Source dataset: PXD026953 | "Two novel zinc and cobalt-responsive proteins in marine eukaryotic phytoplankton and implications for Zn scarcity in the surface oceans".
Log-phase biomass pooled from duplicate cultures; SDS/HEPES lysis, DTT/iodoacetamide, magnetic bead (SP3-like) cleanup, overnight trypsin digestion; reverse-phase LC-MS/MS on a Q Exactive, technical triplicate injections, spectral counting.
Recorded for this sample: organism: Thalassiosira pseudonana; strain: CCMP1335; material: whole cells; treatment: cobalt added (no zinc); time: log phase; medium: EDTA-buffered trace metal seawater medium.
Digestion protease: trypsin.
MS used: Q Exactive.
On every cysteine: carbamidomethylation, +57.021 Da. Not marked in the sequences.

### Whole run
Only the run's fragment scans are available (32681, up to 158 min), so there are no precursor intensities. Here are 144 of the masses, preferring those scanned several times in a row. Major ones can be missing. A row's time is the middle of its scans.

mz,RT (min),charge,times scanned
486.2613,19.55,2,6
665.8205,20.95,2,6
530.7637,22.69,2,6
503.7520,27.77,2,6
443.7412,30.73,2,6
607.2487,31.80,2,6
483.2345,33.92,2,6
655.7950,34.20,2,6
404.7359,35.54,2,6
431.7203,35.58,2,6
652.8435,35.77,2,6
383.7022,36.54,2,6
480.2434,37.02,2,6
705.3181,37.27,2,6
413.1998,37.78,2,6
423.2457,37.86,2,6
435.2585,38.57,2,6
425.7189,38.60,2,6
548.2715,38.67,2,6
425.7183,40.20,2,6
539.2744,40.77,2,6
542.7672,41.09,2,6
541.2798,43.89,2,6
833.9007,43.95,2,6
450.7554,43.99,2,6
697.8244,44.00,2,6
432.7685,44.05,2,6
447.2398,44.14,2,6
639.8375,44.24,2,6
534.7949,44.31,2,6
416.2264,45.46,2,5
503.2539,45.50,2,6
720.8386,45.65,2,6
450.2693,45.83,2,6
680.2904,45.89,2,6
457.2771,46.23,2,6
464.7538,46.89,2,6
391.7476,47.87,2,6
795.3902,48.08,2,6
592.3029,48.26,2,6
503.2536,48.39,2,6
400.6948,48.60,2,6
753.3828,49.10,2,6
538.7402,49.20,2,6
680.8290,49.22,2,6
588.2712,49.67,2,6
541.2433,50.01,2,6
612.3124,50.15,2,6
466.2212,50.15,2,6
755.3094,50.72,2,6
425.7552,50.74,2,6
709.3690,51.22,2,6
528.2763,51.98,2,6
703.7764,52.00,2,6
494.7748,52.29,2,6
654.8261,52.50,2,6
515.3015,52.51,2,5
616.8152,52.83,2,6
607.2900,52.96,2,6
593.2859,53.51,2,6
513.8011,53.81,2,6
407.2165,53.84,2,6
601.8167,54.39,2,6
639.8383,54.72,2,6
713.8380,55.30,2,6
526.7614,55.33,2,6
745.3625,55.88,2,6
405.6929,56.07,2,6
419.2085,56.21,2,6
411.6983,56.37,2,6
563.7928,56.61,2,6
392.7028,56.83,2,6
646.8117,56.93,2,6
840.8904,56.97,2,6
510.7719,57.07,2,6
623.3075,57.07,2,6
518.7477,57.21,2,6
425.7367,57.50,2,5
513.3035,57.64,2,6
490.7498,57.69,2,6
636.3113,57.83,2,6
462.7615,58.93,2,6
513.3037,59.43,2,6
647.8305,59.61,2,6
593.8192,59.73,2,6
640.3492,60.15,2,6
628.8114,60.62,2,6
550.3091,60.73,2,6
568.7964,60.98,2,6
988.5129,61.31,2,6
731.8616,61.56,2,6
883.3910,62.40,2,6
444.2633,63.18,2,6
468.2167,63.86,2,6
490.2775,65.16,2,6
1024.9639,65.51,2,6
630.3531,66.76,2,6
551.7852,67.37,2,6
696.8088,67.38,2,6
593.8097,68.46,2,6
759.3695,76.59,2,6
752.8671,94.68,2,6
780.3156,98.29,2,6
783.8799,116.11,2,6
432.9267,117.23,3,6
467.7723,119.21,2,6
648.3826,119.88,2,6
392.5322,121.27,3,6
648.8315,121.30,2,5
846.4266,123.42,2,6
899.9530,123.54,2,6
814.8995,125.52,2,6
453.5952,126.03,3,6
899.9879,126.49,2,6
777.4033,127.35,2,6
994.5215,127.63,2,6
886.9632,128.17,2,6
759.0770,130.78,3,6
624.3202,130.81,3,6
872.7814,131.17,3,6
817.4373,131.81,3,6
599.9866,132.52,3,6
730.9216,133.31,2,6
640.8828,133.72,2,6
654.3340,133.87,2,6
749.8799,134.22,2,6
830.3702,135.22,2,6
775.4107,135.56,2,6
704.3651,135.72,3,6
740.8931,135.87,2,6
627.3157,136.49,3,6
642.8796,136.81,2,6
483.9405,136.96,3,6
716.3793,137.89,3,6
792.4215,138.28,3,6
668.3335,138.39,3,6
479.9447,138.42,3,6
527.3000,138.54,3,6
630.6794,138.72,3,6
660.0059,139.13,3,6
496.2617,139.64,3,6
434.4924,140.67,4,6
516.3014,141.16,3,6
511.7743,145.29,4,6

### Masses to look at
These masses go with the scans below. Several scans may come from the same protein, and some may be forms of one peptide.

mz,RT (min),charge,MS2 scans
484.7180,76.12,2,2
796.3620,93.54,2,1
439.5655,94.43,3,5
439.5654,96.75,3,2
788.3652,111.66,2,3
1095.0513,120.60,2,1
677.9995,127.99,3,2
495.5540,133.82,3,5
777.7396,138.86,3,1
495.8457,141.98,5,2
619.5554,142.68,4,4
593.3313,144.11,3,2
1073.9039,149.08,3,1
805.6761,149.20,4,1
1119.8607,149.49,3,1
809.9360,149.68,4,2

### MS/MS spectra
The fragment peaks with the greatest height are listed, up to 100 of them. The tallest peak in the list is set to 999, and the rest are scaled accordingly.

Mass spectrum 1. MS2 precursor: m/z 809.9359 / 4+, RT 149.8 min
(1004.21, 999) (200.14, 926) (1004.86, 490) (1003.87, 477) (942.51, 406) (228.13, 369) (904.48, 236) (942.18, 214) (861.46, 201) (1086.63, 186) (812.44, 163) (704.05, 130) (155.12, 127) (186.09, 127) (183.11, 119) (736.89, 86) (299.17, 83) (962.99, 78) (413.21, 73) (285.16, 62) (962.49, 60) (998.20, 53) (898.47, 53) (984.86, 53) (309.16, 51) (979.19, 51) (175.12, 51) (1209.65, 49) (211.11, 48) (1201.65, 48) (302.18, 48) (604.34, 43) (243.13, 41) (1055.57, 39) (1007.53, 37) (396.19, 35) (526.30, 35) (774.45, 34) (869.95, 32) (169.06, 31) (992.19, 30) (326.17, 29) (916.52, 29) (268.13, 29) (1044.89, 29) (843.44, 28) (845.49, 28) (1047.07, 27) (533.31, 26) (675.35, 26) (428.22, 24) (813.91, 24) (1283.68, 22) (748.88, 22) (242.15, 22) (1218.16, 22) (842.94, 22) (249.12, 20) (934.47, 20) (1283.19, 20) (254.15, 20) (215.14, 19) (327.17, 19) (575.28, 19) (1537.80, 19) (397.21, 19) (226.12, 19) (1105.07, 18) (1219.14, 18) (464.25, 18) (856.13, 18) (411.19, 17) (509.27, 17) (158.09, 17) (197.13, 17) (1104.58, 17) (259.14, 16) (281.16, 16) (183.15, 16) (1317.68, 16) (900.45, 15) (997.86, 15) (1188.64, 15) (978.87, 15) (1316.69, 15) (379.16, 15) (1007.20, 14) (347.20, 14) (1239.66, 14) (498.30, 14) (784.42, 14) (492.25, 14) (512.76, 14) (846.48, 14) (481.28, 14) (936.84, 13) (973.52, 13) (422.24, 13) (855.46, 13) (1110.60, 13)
Annotated peaks: y1 +R 175.12; y3 +AT 347.20; y5 +SV 533.31; y6 +A 604.34; y8 +GI 774.45; y9 +A 845.49; y10 +A 916.52; y12 +GL 1086.63; y13 +D 1201.65; y14 +D 1316.69; y15(2+) +R 736.89; y17(2+) +PD 842.94; y21(2+) 1055.57; y21(3+) 704.05; y24(2+) +PLD 1218.16; y24(3+) 812.44; y25(3+) +F 861.46; y26(3+) +E 904.48; y27(3+) +L 942.18; y28(3+) +Q 984.86; y29(3+) +G 1003.87; b2 +NI 228.13; b3 +G 285.16; b4 +Q 413.21; b5 +L 526.30; y1-17 158.09; y2-17 259.14; y21-17(2+) 1047.07; y22-17(2+) 1104.58; y24-17(2+) 1209.65; b2-17 211.11; b3-17 268.13; b4-17 396.19; b5-17 509.27; a2 200.14; a5 498.30; GQ internal 186.09; LE-28 internal 215.14; QL internal 242.15; LE internal 243.13; IGQ internal 299.17; PLD internal 326.17; PLDA internal 397.21; GQLE internal 428.22; y17(2+) isotope 843.44; y27(3+) isotope 942.51; y29(3+) isotope 1004.21; y14 isotope 1317.68
Candidate peptides:
1. NIGQLEFPLDAVVRPDRDDGLAAGIASVATR (0.99)

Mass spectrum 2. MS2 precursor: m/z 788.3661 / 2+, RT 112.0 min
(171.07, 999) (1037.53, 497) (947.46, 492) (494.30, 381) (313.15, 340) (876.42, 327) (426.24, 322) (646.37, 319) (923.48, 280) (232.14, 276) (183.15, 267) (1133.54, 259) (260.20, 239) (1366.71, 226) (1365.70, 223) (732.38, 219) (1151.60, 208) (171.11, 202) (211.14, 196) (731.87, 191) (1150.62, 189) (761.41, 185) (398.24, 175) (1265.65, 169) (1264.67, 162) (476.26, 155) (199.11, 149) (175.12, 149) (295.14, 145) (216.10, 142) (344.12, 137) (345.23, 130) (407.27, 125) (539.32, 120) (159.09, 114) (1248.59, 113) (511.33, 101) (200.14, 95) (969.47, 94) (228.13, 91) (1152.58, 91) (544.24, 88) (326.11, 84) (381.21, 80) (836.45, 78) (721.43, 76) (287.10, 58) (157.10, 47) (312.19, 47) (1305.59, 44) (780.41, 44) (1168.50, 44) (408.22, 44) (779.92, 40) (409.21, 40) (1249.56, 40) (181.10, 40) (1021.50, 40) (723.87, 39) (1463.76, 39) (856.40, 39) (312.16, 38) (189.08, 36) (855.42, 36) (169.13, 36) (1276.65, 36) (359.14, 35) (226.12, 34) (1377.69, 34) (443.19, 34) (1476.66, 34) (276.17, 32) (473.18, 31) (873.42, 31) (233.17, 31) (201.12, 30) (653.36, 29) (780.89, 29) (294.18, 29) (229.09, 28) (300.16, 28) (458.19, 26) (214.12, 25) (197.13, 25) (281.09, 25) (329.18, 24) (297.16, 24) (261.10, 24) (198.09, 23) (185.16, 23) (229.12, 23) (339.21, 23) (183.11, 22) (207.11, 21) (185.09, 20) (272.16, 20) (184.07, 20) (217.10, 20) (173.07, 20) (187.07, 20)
Annotated peaks: y1 +R 175.12; y2 +G 232.14; y3 +I 345.23; y4 +M 476.26; y6 +GL 646.37; y8 +DD 876.42; y9 +A 947.46; y10 +W 1133.54; y12 +GD 1305.59; y15 +GGG 1476.66; b2 +VG 157.10; b3 +G 214.12; b6 +GGD 443.19; GGGG internal 229.09; GGGD internal 287.10; GDW internal 359.14; immonium W 159.09
Candidate peptides:
1. VGGGGDWADDGLMIGR (0.99)
Probably mixed in: LPTNINSDNISFLK (2+, m/z 788.42): b2 211.14; y2 260.20; b3 312.19; y3 407.27; b4 426.24; y4 494.30; b5 539.32; b6 653.36; y6 721.43; y7 836.45; b8 855.42; y8 923.48; b9 969.47; y9 1037.53; y10 1150.62; y12 1365.70

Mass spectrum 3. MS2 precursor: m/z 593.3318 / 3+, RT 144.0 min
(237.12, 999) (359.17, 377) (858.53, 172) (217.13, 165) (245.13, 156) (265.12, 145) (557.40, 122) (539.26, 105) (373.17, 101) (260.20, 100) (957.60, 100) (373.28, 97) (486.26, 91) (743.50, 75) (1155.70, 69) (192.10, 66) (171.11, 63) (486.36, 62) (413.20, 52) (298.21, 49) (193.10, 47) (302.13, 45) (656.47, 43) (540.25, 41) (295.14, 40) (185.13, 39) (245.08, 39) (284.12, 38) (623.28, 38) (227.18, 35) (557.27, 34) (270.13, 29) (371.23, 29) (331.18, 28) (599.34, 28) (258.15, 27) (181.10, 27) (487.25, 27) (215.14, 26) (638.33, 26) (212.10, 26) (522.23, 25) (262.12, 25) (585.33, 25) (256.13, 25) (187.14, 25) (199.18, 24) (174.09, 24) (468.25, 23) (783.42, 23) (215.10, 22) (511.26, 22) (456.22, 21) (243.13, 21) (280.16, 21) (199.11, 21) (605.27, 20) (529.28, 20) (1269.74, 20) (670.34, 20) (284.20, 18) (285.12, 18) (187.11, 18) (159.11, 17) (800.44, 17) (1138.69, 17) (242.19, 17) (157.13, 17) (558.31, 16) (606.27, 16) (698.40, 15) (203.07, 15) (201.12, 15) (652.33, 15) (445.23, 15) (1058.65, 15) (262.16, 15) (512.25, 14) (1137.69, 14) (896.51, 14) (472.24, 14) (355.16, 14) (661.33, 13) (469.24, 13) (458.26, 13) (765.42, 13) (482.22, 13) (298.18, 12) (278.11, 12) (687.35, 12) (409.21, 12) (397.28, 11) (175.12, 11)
Annotated peaks: y2 +LK 260.20; y3 +I 373.28; y3(2+) 187.14; y4 +I 486.36; y5 +A 557.40; y6 +V 656.47; y7 +S 743.50; y8 +D 858.53; y9 +V 957.60; y10 +T 1058.65; y11 +P 1155.70; y12 +N 1269.74; b2 +TY 265.12; b5 +PFN 623.28; y2-18 242.19; y11-18 1137.69; b5-18 605.27; a2 237.12; AI-28 internal 157.13; SV-28 internal 159.11; VA internal 171.11; PT-18 internal 181.10; AI internal 185.13; SV internal 187.11; PT internal 199.11; II-28 internal 199.18; TV internal 201.12; DS internal 203.07; NP internal 212.10; VD internal 215.10; PF-28 internal 217.13; II internal 227.18; PF internal 245.13; SVA internal 258.15; FN internal 262.12; PTV-18 internal 280.16; VDS-18 internal 284.12; VAI internal 284.20; PTV internal 298.18; AII internal 298.21; VDS internal 302.13; PFN internal 359.17; SVAI internal 371.23; DSVA internal 373.17; VAII internal 397.28; PTVD internal 413.20; PFNP internal 456.22; YPFN internal 522.23; PFNPT internal 557.27; y11-18 isotope 1138.69
Candidate peptides:
1. TYPFNPTVDSVAIILK (0.99)

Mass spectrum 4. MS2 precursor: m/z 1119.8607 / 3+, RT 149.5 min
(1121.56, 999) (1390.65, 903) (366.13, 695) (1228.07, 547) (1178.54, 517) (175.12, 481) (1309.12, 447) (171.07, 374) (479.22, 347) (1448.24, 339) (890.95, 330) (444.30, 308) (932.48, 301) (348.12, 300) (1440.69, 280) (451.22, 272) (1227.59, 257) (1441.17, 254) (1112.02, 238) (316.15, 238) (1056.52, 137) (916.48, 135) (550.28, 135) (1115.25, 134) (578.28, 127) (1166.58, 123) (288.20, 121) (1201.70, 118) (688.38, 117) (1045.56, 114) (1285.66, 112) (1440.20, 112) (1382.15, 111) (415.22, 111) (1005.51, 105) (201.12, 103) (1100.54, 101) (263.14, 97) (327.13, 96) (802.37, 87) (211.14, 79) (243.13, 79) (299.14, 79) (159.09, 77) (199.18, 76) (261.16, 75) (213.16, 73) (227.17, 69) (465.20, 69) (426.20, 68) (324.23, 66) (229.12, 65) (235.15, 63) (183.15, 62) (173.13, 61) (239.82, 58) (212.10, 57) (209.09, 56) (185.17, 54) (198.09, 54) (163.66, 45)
Annotated peaks: y1 +R 175.12; y3 +IR 444.30; y5 +ED 688.38; y7 +ID 916.48; y14(2+) 890.95; y20(2+) 1227.59; y21(2+) +Y 1309.12; y22(2+) +Y 1390.65; y23(2+) +V 1440.20; b3 +YSD 366.13; b4 +L 479.22; b5 +V 578.28; y18-17(2+) 1112.02; y22-17(2+) 1382.15; b3-18 348.12; a4 451.22; LS-28 internal 173.13; LV-28 internal 185.17; LL-28 internal 199.18; LS internal 201.12; LV internal 213.16; LL internal 227.17; DL internal 229.12; VY-28 internal 235.15; VY internal 263.14; YY-28 internal 299.14; SDL internal 316.15; YY internal 327.13; VYY internal 426.20
Candidate peptides:
1. YSDLVYYVDENTDCYLLSLDIDEDIRR (0.90)

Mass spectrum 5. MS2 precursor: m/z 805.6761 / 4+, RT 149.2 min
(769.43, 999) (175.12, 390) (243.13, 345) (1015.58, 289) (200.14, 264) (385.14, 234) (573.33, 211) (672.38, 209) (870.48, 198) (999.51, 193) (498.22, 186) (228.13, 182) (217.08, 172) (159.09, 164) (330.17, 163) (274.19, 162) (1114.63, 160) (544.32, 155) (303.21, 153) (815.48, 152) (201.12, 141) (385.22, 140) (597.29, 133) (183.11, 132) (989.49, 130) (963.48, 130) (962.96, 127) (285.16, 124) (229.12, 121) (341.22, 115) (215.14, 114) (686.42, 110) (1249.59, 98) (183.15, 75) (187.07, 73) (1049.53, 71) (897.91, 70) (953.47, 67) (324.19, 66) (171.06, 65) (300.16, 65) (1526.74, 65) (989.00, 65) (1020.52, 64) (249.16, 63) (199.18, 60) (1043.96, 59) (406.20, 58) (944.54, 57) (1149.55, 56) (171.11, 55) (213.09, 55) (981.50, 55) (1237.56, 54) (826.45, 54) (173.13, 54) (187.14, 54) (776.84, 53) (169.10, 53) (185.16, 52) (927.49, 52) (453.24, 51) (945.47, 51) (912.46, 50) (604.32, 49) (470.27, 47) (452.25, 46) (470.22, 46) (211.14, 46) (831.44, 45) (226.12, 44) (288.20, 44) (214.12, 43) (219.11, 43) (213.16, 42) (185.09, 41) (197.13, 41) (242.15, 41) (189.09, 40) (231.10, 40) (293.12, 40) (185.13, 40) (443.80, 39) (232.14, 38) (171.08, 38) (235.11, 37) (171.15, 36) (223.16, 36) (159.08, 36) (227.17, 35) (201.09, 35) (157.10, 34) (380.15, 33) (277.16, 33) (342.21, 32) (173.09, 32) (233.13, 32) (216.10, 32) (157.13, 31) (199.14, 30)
Annotated peaks: y1 +R 175.12; y2 +V 274.19; y5 +GNV 544.32; y7 +GA 672.38; y8 +P 769.43; y8(2+) 385.22; y9 +T 870.48; y10 +E 999.51; b2 +QV 228.13; b3 +I 341.22; b3-17 324.19; b4-18 452.25; b4-17 453.24; b16-18(2+) 953.47; b17-18(2+) 989.00; a2 200.14; PGA internal 226.12; VIE internal 342.21; ELY internal 406.20; b17-18(2+) isotope 989.49
Candidate peptides:
1. QVIELYTEDGLDRPFFAIIETPGAGNVVR (0.90)

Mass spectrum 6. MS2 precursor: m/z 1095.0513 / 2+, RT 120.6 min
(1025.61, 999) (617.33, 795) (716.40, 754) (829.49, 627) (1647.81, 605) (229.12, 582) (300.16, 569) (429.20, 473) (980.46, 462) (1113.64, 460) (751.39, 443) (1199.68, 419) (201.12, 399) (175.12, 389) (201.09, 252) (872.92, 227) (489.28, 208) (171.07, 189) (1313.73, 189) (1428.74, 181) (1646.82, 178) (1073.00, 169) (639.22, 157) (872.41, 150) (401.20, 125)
Annotated peaks: y1 +R 175.12; y5 489.28; y6 +Q 617.33; y7 +V 716.40; y8 +I 829.49; y10 +PV 1025.61; b2 +SL 201.12; y14-17 1428.74; LD internal 229.12
Candidate peptides:
1. SLDEIWM[+15.9949]N[+0.9840]SAPVIVQGGSLR (0.75)
2. SLDEIWM[+15.9949]NSAPVIVQGGSLR at M+1 (0.10)
A deamidated peptide is hard to tell from a heavier isotope of the unmodified one.

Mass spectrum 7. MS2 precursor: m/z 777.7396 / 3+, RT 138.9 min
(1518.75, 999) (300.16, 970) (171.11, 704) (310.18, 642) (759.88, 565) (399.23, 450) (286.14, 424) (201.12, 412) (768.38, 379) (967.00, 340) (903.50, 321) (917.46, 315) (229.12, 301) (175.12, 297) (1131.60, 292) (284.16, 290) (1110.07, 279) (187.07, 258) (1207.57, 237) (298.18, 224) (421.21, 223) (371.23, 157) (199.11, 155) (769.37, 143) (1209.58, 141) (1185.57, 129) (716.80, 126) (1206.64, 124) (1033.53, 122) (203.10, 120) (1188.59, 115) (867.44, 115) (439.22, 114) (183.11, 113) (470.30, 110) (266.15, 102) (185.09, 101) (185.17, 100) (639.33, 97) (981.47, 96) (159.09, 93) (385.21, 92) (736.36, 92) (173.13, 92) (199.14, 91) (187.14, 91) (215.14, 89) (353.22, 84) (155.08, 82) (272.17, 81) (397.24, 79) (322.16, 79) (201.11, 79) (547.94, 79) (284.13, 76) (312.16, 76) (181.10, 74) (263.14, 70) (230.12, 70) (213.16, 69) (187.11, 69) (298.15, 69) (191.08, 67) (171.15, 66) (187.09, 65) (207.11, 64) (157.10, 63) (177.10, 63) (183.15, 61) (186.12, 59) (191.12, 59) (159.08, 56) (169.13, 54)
Annotated peaks: no assignments
Candidate peptides: unassigned

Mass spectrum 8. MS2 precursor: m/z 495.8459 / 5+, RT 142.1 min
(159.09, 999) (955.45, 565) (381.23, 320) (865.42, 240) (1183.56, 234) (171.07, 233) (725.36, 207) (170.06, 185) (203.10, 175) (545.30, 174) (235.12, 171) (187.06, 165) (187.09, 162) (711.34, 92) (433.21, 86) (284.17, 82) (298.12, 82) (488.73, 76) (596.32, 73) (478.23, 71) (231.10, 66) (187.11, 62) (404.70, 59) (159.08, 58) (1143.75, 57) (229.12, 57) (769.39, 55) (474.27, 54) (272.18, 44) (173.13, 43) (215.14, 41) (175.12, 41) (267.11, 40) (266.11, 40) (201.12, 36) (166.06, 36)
Annotated peaks: y2 +HK 284.17; y3 +P 381.23; y5 +NT 596.32; y6 +D 711.34; y7(2+) +P 404.70; y8 +G 865.42; y8(2+) 433.21; b2 +TE 231.10; b7 769.39; b9 +AD 955.45; b9(2+) 478.23; b11 +VE 1183.56; y9-17(2+) 488.73; a2 203.10; LD-28 internal 201.12; LD internal 229.12; PH internal 235.12; immonium W 159.09
Candidate peptides:
1. TEGRPLDADVELWQGPDNTPHK (0.90)

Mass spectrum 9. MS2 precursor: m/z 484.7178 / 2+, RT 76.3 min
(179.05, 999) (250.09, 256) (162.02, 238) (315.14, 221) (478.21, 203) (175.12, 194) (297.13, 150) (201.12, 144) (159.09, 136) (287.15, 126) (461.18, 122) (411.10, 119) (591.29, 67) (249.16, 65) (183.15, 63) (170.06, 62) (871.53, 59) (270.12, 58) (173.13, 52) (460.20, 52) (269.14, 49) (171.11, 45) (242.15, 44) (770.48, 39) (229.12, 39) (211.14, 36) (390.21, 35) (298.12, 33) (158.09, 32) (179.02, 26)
Annotated peaks: y1 +C 179.05; y2 +A 250.09; b2 +QW 315.14; b3 +Y 478.21; b4 +I 591.29; b2-18 297.13; b2-17 298.12; b3-18 460.20; b3-17 461.18; a2 287.15; IQ internal 242.15; immonium W 159.09
Candidate peptides:
1. QWYIQAC (0.98)

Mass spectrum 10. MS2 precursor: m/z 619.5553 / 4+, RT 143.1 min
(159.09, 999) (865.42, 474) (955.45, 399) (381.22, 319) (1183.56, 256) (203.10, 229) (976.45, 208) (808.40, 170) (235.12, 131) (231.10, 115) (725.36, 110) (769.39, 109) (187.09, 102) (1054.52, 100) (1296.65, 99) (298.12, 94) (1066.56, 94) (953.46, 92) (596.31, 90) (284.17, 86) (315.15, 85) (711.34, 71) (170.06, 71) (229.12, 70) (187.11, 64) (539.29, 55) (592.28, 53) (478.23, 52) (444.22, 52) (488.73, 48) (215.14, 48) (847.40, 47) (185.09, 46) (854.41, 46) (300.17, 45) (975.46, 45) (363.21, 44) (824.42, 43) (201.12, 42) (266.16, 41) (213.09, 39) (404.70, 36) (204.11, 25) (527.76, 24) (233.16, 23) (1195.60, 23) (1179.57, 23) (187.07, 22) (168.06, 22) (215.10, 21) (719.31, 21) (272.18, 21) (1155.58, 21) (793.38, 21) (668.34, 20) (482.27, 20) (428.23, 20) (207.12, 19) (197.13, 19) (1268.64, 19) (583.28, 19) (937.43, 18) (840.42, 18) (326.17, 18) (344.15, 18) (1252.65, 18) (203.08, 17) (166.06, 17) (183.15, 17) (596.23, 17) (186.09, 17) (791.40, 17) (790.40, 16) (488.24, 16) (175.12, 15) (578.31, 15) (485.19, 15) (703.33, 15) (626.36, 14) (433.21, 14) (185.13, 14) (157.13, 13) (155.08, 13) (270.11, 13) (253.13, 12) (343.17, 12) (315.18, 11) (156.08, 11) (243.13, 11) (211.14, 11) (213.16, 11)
The same neutral mass as scan 8, at another charge. Recurring here: scan 8's b11, y2, y3, y5, y6, y7(2+), y8 and y8(2+).
Annotated peaks: y2 +HK 284.17; y3 +P 381.22; y4 +T 482.27; y5 +N 596.31; y6 +D 711.34; y7 +P 808.40; y7(2+) 404.70; y8 +G 865.42; y8(2+) 433.21; y10 +WQ 1179.57; b2 +TE 231.10; b4 +GR 444.22; b7 +PLD 769.39; b8 +A 840.42; b9 +D 955.45; b9(2+) 478.23; b10 +V 1054.52; b10(2+) 527.76; b11 +E 1183.56; b11(2+) 592.28; b12 +L 1296.65; y2-18 266.16; y3-18 363.21; y5-18 578.31; y8-18 847.40; y9-18 975.46; y9-17 976.45; y9-18(2+) 488.24; y9-17(2+) 488.73; b2-18 213.09; b3-18 270.11; b9-18 937.43; b11-18(2+) 583.28; a2 203.10; a12 1268.64; GP internal 155.08; PL-28 internal 183.15; QG internal 186.09; EG internal 187.07; DV-28 internal 187.11; LD-28 internal 201.12; PH-28 internal 207.12; PL internal 211.14; DV internal 215.10; EL-28 internal 215.14; LD internal 229.12; PH internal 235.12; EL internal 243.13; LW-28 internal 272.18; LW internal 300.17; WQ internal 315.15; PLD internal 326.17; EGR internal 343.17; DVE internal 344.15; LWQ internal 428.23; immonium W 159.09
Candidate peptides:
1. TEGRPLDADVELWQGPDNTPHK (0.99)

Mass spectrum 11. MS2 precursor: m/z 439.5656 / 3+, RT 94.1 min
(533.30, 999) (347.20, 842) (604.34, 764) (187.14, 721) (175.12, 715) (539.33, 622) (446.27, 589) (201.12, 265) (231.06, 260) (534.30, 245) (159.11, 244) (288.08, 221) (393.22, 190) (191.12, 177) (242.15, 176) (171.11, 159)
Compared with scan 1, this peptide measures about 1920.04 Da lighter. The peaks in common include that scan's y1, y3, y5 and y6.
Annotated peaks: y1 +R 175.12; y3 +AT 347.20; y4 +V 446.27; y5 +S 533.30; y6 +A 604.34; b2 +DD 231.06; b3 +G 288.08; GL internal 171.11; GLA internal 242.15
Candidate peptides:
1. DDGLAAGIASVATR (0.99)

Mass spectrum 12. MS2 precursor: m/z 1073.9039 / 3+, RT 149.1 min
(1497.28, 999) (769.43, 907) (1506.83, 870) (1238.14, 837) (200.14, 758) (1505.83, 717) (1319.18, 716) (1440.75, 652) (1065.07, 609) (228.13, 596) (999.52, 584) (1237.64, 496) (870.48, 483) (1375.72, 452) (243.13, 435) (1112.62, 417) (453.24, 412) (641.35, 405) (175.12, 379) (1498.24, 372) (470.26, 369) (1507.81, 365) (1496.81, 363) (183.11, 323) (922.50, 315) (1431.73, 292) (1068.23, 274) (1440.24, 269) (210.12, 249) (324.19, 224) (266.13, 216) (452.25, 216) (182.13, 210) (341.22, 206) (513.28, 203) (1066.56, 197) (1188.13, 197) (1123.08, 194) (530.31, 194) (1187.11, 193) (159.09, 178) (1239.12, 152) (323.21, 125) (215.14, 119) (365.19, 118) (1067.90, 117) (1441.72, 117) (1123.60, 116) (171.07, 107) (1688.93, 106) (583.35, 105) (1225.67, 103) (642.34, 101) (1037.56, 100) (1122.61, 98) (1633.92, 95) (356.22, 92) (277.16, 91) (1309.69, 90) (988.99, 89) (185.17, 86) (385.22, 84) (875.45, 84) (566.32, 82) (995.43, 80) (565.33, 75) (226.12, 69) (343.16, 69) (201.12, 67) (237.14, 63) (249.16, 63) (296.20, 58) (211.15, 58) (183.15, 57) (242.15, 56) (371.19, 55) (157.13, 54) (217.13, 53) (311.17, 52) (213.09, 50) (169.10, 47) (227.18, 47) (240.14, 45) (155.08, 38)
Same neutral mass as scan 5, at another charge and at about the same time. Recurring here: scan 5's b2, b3, y1, y8, y8(2+), y9 and y10.
Annotated peaks: y1 +R 175.12; y8 769.43; y8(2+) 385.22; y9 +T 870.48; y10 +E 999.52; y11 +I 1112.62; y12 +I 1225.67; y17(2+) 922.50; y20(2+) +GLD 1065.07; y21(2+) +D 1122.61; y22(2+) +E 1187.11; y23(2+) +T 1237.64; y24(2+) +Y 1319.18; y25(2+) +L 1375.72; y26(2+) +E 1440.24; b2 +QV 228.13; b3 +I 341.22; b4 +E 470.26; b5 +L 583.35; y26-17(2+) 1431.73; b2-18 210.12; b3-18 323.21; b3-17 324.19; b4-18 452.25; b4-17 453.24; b5-18 565.33; b5-17 566.32; b17-18(2+) 988.99; a2 200.14; prec-18(3+) 1067.90; prec-17(3+) 1068.23; PG internal 155.08; IE-28 internal 215.14; PGA internal 226.12; II internal 227.18; IE internal 243.13; LY-28 internal 249.16; LY internal 277.16; IEL internal 356.22; y23(2+) isotope 1238.14; y26(2+) isotope 1440.75
Candidate peptides:
1. QVIELYTEDGLDRPFFAIIETPGAGNVVR (0.90)

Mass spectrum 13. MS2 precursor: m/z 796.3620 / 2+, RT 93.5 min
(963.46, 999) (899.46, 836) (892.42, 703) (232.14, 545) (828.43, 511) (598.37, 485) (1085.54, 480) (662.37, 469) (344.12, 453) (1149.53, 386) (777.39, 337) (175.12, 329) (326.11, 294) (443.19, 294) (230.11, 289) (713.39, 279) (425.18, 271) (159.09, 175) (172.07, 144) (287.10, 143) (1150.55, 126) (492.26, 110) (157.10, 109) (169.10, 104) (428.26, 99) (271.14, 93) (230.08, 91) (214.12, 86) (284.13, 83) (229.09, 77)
Compared with scan 2, this peptide measures about 15.99 Da heavier. Recurring here: scan 2's b2, b3, b6, y1 and y2. Moved by the same mass: scan 2's y4 to 492.26, y6 to 662.37, y8 to 892.42, y9 to 963.46, y10 to 1149.53.
Annotated peaks: y1 +R 175.12; y2 +G 232.14; y4 +M[+15.9949]I 492.26; y6 +GL 662.37; y7 +D 777.39; y8 +D 892.42; y9 +A 963.46; y10 +W 1149.53; b2 +VG 157.10; b3 +G 214.12; b4 +G 271.14; b6 +GD 443.19; y6-64 598.37; y7-64 713.39; y8-64 828.43; y9-64 899.46; y10-64 1085.54; b6-18 425.18; GGG internal 172.07; GGGG internal 229.09; GGD internal 230.08; GGGD internal 287.10; immonium W 159.09
Candidate peptides:
1. VGGGGDWADDGLM[+15.9949]IGR (0.99)

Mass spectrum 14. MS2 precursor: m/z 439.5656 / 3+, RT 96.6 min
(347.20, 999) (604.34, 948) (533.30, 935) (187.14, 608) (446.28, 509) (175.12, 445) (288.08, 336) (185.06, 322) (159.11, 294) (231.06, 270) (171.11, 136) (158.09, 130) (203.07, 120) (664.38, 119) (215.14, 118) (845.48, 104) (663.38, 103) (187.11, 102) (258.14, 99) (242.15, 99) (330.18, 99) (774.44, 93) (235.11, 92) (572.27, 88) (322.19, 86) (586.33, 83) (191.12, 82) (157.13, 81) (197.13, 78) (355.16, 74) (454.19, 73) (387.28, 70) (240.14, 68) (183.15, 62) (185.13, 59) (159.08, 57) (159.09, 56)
The same precursor as scan 11, but 2 min later. The peaks in common include scan 11's b2, b3, y1, y3, y5 and y6.
Annotated peaks: y1 +R 175.12; y3 +AT 347.20; y5 +SV 533.30; y6 +A 604.34; y8 +GI 774.44; y9 +A 845.48; b2 +DD 231.06; b3 +G 288.08; y1-17 158.09; y3-17 330.18; y6-18 586.33; b5-18 454.19; a2 203.07; LA-28 internal 157.13; AS internal 159.08; SV-28 internal 159.11; GL internal 171.11; LA internal 185.13; SV internal 187.11; ASV-18 internal 240.14; GLA internal 242.15; ASV internal 258.14
Candidate peptides:
1. DDGLAAGIASVATR (0.99)

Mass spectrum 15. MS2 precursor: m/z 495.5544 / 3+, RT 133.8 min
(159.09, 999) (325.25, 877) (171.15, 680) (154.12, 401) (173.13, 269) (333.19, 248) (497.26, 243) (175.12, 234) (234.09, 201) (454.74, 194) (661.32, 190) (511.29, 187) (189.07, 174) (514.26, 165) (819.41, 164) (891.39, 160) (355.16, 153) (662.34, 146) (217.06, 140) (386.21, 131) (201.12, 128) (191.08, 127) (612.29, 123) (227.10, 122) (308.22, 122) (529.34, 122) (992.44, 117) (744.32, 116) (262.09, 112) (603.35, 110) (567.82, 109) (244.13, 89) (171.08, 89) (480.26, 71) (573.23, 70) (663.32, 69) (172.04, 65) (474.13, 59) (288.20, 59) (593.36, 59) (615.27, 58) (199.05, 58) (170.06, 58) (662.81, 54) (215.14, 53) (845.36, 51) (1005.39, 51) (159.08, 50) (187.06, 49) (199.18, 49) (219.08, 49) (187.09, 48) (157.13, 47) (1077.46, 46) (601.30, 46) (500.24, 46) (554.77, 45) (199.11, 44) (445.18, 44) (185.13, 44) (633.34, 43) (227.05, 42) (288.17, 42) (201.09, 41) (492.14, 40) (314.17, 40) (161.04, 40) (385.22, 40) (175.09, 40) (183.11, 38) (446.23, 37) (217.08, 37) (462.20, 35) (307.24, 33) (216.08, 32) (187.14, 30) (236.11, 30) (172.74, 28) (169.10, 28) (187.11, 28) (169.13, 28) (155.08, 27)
Annotated peaks: y2 +WK 333.19; y3 +F 480.26; y7(2+) 497.26; y8(2+) +D 554.77; y9(2+) +D 612.29; y10(2+) +T 662.81; b2 +CT 262.09; b4 +DD 492.14; b8 1005.39; b4-18 474.13; a2 234.09; DLR internal 385.22; DDLR internal 500.24; LRDE internal 514.26; immonium W 159.09
Candidate peptides:
1. CTDDLRDEFWK (0.99)

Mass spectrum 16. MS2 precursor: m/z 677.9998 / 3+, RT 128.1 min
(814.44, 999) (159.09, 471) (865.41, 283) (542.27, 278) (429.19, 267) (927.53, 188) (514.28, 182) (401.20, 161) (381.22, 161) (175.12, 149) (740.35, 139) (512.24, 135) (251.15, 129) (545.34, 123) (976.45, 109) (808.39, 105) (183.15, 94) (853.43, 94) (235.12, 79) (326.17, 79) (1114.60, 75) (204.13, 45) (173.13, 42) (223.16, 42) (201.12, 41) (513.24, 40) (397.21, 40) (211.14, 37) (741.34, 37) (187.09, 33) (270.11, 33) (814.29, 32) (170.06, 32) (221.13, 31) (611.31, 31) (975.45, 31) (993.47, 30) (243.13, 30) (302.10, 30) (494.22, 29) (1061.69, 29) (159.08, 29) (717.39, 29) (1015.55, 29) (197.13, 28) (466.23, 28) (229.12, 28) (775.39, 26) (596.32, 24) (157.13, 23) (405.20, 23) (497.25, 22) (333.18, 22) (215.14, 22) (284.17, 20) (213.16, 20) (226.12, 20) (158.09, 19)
Compared with scan 10, this peptide measures about 443.21 Da lighter. The peaks in common include that scan's y2, y3, y5, y7 and y8. Shifted by that mass: that scan's b7 to 326.17 (b3 here), b8 to 397.21 (b4 here), b9 to 512.24 (b5 here), b10 to 611.31 (b6 here), b11 to 740.35 (b7 here).
Annotated peaks: y2 +HK 284.17; y3 +P 381.22; y5 +NT 596.32; y7 +PD 808.39; y8 +G 865.41; y9 +Q 993.47; y9(2+) 497.25; b2 +PL 211.14; b3 +D 326.17; b4 +A 397.21; b5 +D 512.24; b6 +V 611.31; b7 +E 740.35; b8 +L 853.43; y9-18 975.45; y9-17 976.45; b5-18 494.22; a2 183.15; GPD internal 270.11; DAD internal 302.10; immonium W 159.09
Candidate peptides:
1. PLDADVELWQGPDNTPHK (0.99)

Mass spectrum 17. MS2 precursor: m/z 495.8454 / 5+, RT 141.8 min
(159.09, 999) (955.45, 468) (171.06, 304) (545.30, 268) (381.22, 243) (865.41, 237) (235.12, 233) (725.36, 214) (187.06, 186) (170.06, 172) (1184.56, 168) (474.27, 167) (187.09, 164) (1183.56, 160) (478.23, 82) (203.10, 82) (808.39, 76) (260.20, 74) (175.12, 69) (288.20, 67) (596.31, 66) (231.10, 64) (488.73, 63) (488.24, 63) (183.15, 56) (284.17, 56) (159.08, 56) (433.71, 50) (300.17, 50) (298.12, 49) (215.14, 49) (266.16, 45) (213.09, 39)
Same neutral mass as scan 10, at another charge. Recurring here: that scan's b9, b9(2+), b11, y2, y3, y5, y7 and y8.
Annotated peaks: y2 +HK 284.17; y3 +P 381.22; y5 +NT 596.31; y7 +PD 808.39; y8 +G 865.41; b2 +TE 231.10; b9 955.45; b9(2+) 478.23; b11 +VE 1183.56; y2-18 266.16; y9-18(2+) 488.24; y9-17(2+) 488.73; b2-18 213.09; a2 203.10; PH internal 235.12; LW internal 300.17; immonium W 159.09; b11 isotope 1184.56
Candidate peptides:
1. TEGRPLDADVELWQGPDNTPHK (0.90)

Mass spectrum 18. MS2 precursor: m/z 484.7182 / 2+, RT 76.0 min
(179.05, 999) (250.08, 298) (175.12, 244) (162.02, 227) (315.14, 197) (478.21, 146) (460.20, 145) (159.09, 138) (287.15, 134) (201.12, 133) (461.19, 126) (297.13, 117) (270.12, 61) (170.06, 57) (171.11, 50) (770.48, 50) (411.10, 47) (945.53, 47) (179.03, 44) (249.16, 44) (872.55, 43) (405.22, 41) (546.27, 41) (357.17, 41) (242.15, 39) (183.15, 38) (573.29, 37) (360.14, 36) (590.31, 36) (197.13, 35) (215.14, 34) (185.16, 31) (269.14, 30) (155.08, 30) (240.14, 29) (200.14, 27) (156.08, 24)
Same precursor as scan 9 and at about the same time. Shared peaks include that scan's b2, b3, y1 and y2.
Annotated peaks: y1 +C 179.05; y2 +A 250.08; b2 +QW 315.14; b3 +Y 478.21; b2-18 297.13; b3-18 460.20; b3-17 461.19; b4-18 573.29; a2 287.15; IQ internal 242.15; YIQ internal 405.22; immonium W 159.09
Candidate peptides:
1. QWYIQAC (0.90)

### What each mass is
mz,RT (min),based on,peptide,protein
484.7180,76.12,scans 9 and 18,QWYIQAC,ARF3
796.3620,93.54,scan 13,VGGGGDWADDGLM[+15.9949]IGR,Uncharacterized protein (B8C7S8)
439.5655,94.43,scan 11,DDGLAAGIASVATR,Uncharacterized protein (B8C7S8)
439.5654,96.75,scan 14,DDGLAAGIASVATR,Uncharacterized protein (B8C7S8)
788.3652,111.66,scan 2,VGGGGDWADDGLMIGR,Uncharacterized protein (B8C7S8)
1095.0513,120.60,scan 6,SLDEIWM[+15.9949]N[+0.9840]SAPVIVQGGSLR (uncertain),a variant or close relative of Uncharacterized protein (B8C7S8)
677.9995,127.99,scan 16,PLDADVELWQGPDNTPHK,Uncharacterized protein (B8C7S8)
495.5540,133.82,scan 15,CTDDLRDEFWK,Uncharacterized protein (B8CBZ6)
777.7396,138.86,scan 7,unknown,-
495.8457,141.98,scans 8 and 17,TEGRPLDADVELWQGPDNTPHK,Uncharacterized protein (B8C7S8)
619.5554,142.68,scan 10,TEGRPLDADVELWQGPDNTPHK,Uncharacterized protein (B8C7S8)
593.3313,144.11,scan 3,TYPFNPTVDSVAIILK,Uncharacterized protein (B8C7S8)
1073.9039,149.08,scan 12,QVIELYTEDGLDRPFFAIIETPGAGNVVR,a variant or close relative of Uncharacterized protein (B8C7S8)
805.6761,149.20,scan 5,QVIELYTEDGLDRPFFAIIETPGAGNVVR,a variant or close relative of Uncharacterized protein (B8C7S8)
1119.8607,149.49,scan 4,YSDLVYYVDENTDCYLLSLDIDEDIRR,Uncharacterized protein (B8CBZ6)
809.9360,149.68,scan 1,NIGQLEFPLDAVVRPDRDDGLAAGIASVATR,Uncharacterized protein (B8C7S8)

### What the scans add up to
- Scans 1, 2, 3, 5, 6, 8, 10, 11, 12, 13, 14, 16 and 17: 8 peptides of Uncharacterized protein (THAPSDRAFT_7881, B8C7S8, Thalassiosira pseudonana) or of its close relatives.
- Scans 4 and 15: 2 peptides of Uncharacterized protein (THAPSDRAFT_24760, B8CBZ6, Thalassiosira pseudonana). These scans cover residues 95-105 and 121-147 of its 208 residues.